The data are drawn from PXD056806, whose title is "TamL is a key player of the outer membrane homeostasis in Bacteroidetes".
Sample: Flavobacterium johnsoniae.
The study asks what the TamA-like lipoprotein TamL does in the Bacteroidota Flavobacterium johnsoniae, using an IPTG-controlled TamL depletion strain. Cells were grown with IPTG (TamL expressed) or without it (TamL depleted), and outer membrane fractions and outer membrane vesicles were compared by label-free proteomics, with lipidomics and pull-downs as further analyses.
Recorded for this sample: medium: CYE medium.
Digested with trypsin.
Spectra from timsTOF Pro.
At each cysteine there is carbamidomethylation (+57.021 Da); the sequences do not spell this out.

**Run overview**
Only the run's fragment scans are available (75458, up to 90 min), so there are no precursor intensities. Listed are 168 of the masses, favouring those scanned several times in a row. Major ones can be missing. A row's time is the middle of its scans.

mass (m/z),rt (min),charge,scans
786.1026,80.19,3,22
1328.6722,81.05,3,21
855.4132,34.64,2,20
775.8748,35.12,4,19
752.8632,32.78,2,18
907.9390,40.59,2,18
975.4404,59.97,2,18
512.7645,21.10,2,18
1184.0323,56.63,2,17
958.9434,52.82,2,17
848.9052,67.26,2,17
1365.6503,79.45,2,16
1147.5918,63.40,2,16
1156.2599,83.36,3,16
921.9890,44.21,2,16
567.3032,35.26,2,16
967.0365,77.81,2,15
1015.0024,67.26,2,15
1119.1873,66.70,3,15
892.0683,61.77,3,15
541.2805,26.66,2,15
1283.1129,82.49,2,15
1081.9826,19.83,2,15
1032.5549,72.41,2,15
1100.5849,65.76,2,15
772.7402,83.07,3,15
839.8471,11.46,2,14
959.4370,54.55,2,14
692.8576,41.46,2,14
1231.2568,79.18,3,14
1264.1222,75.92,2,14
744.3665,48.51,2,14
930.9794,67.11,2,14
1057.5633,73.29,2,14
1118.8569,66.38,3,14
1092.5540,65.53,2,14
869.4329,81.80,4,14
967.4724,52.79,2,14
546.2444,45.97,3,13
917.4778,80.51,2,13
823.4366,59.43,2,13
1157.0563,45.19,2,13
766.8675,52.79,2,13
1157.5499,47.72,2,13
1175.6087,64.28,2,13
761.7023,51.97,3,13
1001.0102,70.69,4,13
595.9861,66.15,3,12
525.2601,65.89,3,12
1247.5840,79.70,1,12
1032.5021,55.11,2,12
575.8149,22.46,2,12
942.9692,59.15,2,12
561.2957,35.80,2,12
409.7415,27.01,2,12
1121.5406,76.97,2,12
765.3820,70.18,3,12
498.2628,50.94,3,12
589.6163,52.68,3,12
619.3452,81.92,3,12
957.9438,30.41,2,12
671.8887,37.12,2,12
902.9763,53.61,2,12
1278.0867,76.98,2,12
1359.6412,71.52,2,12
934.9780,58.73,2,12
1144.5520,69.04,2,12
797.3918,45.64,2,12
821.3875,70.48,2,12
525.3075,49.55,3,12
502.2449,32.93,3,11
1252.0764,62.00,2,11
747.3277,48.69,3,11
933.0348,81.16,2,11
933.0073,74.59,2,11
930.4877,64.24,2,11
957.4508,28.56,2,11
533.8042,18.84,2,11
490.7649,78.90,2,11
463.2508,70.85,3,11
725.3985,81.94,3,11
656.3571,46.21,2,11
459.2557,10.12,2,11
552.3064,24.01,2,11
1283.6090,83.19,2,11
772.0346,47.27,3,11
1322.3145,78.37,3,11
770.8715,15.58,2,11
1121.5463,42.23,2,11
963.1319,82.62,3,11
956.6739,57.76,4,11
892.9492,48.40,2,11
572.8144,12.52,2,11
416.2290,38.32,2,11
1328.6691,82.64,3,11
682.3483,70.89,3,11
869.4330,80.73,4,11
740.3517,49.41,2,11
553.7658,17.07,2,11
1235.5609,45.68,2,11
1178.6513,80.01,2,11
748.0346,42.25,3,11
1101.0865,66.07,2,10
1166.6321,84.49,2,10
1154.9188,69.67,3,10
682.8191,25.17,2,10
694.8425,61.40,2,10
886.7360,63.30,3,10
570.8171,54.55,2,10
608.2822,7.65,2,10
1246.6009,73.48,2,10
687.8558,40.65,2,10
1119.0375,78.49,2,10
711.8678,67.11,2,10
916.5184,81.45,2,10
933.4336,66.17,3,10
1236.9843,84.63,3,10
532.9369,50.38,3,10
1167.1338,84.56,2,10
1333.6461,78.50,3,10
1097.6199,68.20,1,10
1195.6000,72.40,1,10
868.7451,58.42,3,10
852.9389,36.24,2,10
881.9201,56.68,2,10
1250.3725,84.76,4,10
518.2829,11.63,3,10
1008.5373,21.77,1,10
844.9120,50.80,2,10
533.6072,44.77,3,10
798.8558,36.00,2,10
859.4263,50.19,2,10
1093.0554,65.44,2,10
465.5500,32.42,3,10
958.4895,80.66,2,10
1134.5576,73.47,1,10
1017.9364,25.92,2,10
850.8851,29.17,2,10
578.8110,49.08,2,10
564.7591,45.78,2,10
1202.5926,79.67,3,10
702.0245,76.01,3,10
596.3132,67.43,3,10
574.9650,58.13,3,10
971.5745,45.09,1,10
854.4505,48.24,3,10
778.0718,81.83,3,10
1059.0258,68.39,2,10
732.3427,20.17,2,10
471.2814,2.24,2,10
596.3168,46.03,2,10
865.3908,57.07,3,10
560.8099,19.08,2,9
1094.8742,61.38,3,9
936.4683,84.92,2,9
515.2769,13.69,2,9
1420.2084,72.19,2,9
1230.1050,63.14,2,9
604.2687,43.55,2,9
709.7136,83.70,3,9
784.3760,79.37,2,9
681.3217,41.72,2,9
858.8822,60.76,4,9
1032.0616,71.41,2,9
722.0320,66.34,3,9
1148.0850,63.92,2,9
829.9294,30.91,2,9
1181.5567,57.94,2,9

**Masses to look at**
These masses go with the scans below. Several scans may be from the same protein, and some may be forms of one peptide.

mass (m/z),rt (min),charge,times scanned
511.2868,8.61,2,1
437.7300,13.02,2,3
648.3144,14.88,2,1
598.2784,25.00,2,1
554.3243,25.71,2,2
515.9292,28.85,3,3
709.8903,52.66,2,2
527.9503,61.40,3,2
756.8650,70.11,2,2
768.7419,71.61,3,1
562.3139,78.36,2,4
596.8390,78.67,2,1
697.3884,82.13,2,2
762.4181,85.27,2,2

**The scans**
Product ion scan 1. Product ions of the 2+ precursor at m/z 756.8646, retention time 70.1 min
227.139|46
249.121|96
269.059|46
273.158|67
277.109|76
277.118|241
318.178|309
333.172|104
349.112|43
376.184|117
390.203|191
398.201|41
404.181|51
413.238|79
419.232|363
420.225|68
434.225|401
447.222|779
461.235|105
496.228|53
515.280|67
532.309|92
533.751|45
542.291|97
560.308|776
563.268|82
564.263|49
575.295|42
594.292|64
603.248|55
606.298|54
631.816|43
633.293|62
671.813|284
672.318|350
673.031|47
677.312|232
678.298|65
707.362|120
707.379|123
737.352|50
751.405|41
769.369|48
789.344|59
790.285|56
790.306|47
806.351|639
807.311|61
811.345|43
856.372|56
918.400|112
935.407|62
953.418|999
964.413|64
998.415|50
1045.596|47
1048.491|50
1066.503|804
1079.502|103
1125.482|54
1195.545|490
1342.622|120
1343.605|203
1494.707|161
Candidate: AVFEIFENETDAK (confidence 99%)
Explained peaks:
249.121 int. FE-CO
277.118 int. FE
318.178 b3
333.172 y3
376.184 int. VFE
390.203 int. FEI
434.225 y4
447.222 b4
532.309 a5
533.751 y9(2+)
542.291 b5-H2O
560.308 b5
563.268 y5
671.813 y11(2+)
672.318 y11(2+) M+1
677.312 y6
707.379 b6
806.351 y7
935.407 y8-H2O
953.418 y8
1048.491 y9-H2O
1066.503 y9
1079.502 b9
1195.545 y10
1342.622 y11

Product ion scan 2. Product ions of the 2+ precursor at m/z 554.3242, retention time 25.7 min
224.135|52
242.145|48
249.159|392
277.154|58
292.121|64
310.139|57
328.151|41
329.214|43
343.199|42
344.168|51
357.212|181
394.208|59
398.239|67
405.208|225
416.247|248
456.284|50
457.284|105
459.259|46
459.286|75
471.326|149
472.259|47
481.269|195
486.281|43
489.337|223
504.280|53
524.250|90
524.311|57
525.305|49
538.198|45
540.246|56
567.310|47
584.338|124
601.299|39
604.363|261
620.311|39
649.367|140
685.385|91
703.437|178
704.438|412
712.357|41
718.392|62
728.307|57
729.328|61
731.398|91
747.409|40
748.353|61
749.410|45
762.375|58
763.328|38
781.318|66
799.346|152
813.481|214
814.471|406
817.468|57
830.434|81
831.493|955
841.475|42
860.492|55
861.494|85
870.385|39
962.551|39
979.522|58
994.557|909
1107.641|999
Candidate: LYQVDKITK (confidence 99%)
Explained peaks:
249.159 a2
277.154 b2
343.199 int. VDK
357.212 int. DKI
405.208 b3
416.247 y7(2+)
456.284 int. VDKI
471.326 y4-H2O
472.259 b8-H2O(2+)
481.269 b8(2+)
489.337 y4
504.280 b4
601.299 b5-H2O
604.363 y5
703.437 y6
747.409 b6
813.481 y7-H2O
814.471 y7-NH3
831.493 y7
860.492 b7
994.557 y8
1107.641 p

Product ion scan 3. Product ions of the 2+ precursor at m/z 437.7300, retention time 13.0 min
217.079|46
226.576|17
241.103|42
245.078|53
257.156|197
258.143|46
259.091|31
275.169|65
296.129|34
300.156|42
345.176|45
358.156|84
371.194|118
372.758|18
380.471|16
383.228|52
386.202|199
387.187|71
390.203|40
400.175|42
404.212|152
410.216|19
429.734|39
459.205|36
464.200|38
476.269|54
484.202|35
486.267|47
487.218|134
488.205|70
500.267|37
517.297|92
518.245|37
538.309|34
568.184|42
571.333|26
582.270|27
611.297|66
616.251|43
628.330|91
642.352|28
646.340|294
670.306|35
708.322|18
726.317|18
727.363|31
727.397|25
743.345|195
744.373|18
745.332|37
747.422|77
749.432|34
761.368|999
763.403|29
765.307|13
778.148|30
Candidate: IDELEQK (confidence 99%)
Explained peaks:
217.079 int. DE-CO
245.078 int. DE
258.143 y2-NH3
275.169 y2
358.156 b3
371.194 int. LEQ
386.202 y3-H2O
387.187 y3-NH3
404.212 y3
500.267 y4-NH3
517.297 y4
582.270 b5-H2O
628.330 y5-H2O
646.340 y5
743.345 y6-H2O
761.368 y6

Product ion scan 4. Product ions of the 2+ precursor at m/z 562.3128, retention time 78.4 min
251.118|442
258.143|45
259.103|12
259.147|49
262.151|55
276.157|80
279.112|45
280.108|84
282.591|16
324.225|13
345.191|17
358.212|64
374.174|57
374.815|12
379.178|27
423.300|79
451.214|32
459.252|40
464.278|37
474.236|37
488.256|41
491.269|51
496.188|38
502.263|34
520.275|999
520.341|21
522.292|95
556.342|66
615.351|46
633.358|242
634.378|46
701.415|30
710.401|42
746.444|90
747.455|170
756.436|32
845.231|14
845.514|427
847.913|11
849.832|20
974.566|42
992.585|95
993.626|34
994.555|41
Candidate: MFVILPFEK (confidence 99%)
Explained peaks:
251.118 a2
258.143 y2-H2O
276.157 y2
279.112 b2
358.212 int. LPF
374.174 int. PFE
423.300 int. VILP
491.269 b4
502.263 y4-H2O
520.275 y4
615.351 y5-H2O
633.358 y5
701.415 b6
746.444 y6
845.514 y7
974.566 y8-H2O
992.585 y8

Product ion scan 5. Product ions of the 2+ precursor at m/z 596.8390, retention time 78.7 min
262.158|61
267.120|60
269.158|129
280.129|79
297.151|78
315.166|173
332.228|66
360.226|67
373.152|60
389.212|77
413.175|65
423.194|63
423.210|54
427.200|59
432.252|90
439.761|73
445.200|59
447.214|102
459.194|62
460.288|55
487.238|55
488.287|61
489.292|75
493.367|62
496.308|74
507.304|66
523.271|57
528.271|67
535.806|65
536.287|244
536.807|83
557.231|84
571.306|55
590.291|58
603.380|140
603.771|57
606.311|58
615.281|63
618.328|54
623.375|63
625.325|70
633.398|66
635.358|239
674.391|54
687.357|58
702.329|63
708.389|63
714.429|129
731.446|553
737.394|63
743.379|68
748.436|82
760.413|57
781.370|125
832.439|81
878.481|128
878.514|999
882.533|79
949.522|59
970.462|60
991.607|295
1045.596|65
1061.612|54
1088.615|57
Candidate: NSIFQFLVPK (confidence 98%)
Explained peaks:
297.151 b3-H2O
315.166 b3
360.226 int. FLV
439.761 y7(2+)
445.200 b4-NH3
488.287 int. QFLV
496.308 y8(2+)
536.287 int. IFQF
590.291 b5
603.380 y5
714.429 y6-NH3
731.446 y6
832.439 b7-H2O
878.514 y7
949.522 b8
991.607 y8
1061.612 y9-NH3

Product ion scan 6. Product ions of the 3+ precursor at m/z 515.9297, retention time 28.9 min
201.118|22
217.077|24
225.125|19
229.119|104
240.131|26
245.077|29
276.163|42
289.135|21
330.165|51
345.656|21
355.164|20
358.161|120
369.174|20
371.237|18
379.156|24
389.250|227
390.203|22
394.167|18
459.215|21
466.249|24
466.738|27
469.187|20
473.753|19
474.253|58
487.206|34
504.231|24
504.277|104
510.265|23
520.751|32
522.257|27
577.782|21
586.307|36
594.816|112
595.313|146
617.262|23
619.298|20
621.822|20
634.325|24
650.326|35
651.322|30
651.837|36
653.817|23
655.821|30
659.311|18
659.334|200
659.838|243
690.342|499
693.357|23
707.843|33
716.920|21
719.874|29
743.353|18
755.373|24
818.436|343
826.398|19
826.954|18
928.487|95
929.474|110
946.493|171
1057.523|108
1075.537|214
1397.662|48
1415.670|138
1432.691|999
Compared with scan 3, the neutral mass is about 671.32 Da heavier. The peaks in common include that scan's b3. Shifted by that mass: scan 3's y2 to 946.493 (y8 here), y3 to 1075.537 (y9 here), y6 to 1432.691 (y12 here).
Candidate: IDELEQKGEDITR (confidence 99%)
Explained peaks:
229.119 b2
245.077 int. DE
276.163 y2
330.165 a3
358.161 b3
371.237 y3-H2O
389.250 y3
473.753 y8(2+)
487.206 int. DELE
504.277 y4
586.307 y10-NH3(2+)
594.816 y10(2+)
595.313 y10(2+) M+1
650.326 y11-H2O(2+)
659.334 y11(2+)
659.838 y11(2+) M+1
690.342 y6
707.843 y12-H2O(2+)
818.436 y7
928.487 y8-H2O
929.474 y8-NH3
946.493 y8
1057.523 y9-H2O
1075.537 y9
1415.670 y12-NH3
1432.691 y12

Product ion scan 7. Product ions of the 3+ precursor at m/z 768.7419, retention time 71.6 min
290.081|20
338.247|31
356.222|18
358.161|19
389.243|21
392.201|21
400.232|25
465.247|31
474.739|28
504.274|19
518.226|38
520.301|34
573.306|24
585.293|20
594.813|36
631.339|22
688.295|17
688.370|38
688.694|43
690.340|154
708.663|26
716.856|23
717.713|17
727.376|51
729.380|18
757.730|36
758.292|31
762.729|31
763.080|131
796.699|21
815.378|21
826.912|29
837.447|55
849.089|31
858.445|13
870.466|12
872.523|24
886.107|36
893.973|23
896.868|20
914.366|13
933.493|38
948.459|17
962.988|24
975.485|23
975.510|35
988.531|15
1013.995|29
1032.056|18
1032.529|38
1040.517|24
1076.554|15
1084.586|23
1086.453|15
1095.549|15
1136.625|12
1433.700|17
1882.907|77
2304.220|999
Compared with scan 6, the neutral mass is about 758.44 Da heavier. The peaks in common include scan 6's y3, y4, y6 and y10(2+).
Candidate: EILFQKIDELEQKGEDITR (confidence 90%)
Explained peaks:
356.222 b3
389.243 y3
504.274 y4
594.813 y10(2+)
631.339 b5
690.340 y6
716.856 y12(2+)
762.729 p-H2O(3+)
763.080 p-NH3(3+)
837.447 y14(2+)
872.523 b7

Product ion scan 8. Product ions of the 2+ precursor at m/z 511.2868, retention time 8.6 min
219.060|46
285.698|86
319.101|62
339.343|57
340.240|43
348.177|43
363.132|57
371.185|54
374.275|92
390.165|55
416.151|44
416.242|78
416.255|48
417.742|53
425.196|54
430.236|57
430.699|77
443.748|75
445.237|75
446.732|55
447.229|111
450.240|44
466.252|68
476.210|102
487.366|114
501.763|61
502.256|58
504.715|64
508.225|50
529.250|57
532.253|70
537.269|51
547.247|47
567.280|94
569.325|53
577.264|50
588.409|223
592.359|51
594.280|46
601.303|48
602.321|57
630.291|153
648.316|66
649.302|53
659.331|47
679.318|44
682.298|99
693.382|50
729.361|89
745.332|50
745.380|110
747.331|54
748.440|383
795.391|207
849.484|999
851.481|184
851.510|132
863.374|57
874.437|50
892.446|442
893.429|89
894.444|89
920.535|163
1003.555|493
Candidate: TATCTIVKK (confidence 99%)
Explained peaks:
285.698 y5-H2O(2+)
363.132 int. TCT
374.275 y3
416.242 y7-H2O(2+)
487.366 y4
588.409 y5
630.291 b6-H2O
729.361 b7-H2O
748.440 y6
849.484 y7
920.535 y8
Another precursor seems to contribute: KPIDYQEK (2+, m/z 510.77): y4 567.280, y6 795.391, b7 874.437, y7 892.446

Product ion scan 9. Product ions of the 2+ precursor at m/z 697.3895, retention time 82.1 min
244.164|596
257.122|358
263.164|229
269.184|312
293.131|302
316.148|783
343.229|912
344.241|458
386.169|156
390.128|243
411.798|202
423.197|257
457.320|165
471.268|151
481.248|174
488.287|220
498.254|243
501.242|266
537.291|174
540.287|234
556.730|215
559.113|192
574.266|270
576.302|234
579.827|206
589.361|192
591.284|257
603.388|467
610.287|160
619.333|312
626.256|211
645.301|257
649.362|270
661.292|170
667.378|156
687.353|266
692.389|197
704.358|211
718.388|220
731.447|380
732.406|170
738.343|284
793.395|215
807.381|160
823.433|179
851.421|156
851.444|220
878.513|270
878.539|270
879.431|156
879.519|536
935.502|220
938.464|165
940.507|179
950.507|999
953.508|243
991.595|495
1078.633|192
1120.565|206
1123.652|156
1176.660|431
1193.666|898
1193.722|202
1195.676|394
Against scan 5, the neutral mass is about 201.10 Da heavier. Shared peaks include that scan's y5, y6, y7 and y8.
Candidate: SIN[Deamidated]SIFQFLVPK (confidence 99%)
Explained peaks:
244.164 y2
316.148 b3
343.229 y3
488.287 int. QFLV
498.254 b5-H2O
603.388 y5
731.447 y6
878.513 y7
938.464 b8
991.595 y8
1078.633 y9
1193.666 y10

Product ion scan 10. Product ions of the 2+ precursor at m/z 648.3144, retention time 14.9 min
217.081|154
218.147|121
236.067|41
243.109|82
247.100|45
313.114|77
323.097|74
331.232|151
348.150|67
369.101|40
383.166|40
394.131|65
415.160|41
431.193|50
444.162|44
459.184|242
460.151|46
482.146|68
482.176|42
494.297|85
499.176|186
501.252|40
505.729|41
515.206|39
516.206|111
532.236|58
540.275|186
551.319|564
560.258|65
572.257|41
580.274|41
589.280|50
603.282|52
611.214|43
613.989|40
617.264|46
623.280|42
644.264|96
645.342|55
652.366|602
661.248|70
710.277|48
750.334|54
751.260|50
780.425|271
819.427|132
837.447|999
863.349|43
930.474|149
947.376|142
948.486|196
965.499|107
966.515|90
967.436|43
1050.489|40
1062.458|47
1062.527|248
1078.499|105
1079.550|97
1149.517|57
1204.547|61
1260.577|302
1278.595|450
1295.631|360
Candidate: unknown

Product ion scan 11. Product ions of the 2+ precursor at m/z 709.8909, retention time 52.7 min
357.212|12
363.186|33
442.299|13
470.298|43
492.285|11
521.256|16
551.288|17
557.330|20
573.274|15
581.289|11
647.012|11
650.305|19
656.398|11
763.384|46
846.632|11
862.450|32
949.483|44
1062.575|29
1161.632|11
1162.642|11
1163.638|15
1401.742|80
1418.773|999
Candidate: KEVLSVLESATDK (confidence 99%)
Explained peaks:
357.212 b3
363.186 y3
442.299 a4
470.298 b4
521.256 y5
557.330 b5
650.305 y6
656.398 b6
763.384 y7
862.450 y8
949.483 y9
1062.575 y10
1161.632 y11
1162.642 y11 M+1
1163.638 y11 M+2
1418.773 p

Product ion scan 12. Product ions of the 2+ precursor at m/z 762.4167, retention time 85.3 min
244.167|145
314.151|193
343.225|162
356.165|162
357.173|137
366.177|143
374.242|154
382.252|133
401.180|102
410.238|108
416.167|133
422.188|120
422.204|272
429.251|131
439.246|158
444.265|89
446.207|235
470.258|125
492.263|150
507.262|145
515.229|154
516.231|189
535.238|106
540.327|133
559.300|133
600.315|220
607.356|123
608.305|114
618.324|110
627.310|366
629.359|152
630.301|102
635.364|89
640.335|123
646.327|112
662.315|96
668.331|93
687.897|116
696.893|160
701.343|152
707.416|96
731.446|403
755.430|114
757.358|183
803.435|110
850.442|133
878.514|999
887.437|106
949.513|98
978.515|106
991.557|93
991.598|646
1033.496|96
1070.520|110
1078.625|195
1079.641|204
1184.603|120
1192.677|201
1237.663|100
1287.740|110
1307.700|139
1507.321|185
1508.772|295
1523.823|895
Against scan 5, this peptide measures about 331.16 Da heavier. Shared peaks include that scan's y6, y7 and y8. Shifted by that mass: scan 5's b3 to 646.327 (b6 here).
Candidate: MSINSIFQFLVPK (confidence 99%)
Explained peaks:
244.167 y2
314.151 b3-H2O
446.207 b4
515.229 b5-H2O
618.324 a6
646.327 b6
687.897 y12-H2O(2+)
696.893 y12(2+)
731.446 y6
878.514 y7
991.598 y8
1078.625 y9
1192.677 y10
1287.740 y11-H2O
1523.823 p

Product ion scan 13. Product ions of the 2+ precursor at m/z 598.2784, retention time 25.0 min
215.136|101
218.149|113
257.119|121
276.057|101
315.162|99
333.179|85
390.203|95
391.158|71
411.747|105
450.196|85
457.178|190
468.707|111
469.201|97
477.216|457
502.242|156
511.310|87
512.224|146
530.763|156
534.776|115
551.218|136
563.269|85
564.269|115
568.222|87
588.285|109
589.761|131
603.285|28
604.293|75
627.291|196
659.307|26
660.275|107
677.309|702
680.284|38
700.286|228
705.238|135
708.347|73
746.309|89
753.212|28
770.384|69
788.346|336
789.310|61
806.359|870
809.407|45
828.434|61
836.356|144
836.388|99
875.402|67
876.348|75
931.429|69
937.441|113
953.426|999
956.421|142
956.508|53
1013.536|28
Compared with scan 1, this peptide measures about 317.17 Da lighter. Recurring here: scan 1's y3, y5, y6, y7 and y8. Shifted by that mass: scan 1's b6 to 390.203 (b3 here).
Candidate: EIFENETDAK (confidence 99%)
Explained peaks:
218.149 y2
333.179 y3
390.203 b3
468.707 y8-NH3(2+)
477.216 y8(2+)
563.269 y5
589.761 p-NH3(2+)
659.307 y6-H2O
677.309 y6
788.346 y7-H2O
806.359 y7
953.426 y8

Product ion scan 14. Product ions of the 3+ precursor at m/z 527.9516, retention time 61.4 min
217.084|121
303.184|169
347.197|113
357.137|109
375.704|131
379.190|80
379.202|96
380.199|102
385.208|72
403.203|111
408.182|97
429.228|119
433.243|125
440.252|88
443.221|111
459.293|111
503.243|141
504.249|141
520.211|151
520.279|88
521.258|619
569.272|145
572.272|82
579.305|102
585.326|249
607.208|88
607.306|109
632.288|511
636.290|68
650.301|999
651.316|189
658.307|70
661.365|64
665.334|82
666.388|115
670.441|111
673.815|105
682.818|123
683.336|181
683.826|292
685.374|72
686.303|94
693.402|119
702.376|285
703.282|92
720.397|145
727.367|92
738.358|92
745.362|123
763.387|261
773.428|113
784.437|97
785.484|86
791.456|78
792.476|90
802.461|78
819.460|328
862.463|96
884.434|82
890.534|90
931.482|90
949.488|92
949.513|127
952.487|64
Against scan 11, this peptide measures about 163.07 Da heavier. Recurring here: that scan's y5, y6, y7, y8 and y9. Shifted by that mass: scan 11's b3 to 520.279 (b4 here), b5 to 720.397 (b6 here), b6 to 819.460 (b7 here).
Candidate: YKEVLSVLESATDK (confidence 90%)
Explained peaks:
217.084 int. ES
403.203 b3-H2O
520.279 b4
521.258 y5
632.288 y6-H2O
650.301 y6
720.397 b6
763.387 y7
819.460 b7
862.463 y8
931.482 y9-H2O
949.488 y9

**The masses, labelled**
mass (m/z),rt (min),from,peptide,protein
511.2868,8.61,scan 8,TATCTIVKK,SusE outer membrane protein (A0A1M5H7W5)
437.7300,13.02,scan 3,IDELEQK,Phosphate transport regulator (A0A1M7BC86)
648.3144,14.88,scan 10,unassigned,-
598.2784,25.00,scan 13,EIFENETDAK,Phosphate transport regulator (A0A1M7BC86)
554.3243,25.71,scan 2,LYQVDKITK,Phosphate transport regulator (A0A1M7BC86)
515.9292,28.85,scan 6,IDELEQKGEDITR,Phosphate transport regulator (A0A1M7BC86)
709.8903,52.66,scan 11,KEVLSVLESATDK,Phosphate transport regulator (A0A1M7BC86)
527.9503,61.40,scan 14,YKEVLSVLESATDK,Phosphate transport regulator (A0A1M7BC86)
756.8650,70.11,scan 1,AVFEIFENETDAK,Phosphate transport regulator (A0A1M7BC86)
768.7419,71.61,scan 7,EILFQKIDELEQKGEDITR,Phosphate transport regulator (A0A1M7BC86)
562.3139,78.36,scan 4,MFVILPFEK,Lipid-A-disaccharide synthase (A0A1M6QS95)
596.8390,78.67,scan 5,NSIFQFLVPK,Phosphate transport regulator (A0A1M7BC86)
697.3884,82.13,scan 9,SIN[Deamidated]SIFQFLVPK,Phosphate transport regulator (A0A1M7BC86)
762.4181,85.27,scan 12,MSINSIFQFLVPK,Phosphate transport regulator (A0A1M7BC86)

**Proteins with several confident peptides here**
- Scans 1, 2, 3, 5, 6, 7, 9, 11, 12, 13 and 14: 11 peptides of Phosphate transport regulator (SAMN05444388_105325, A0A1M7BC86). These scans cover residues 1-13, 47-65, 107-115, 168-180 and 185-198 of its 214 residues.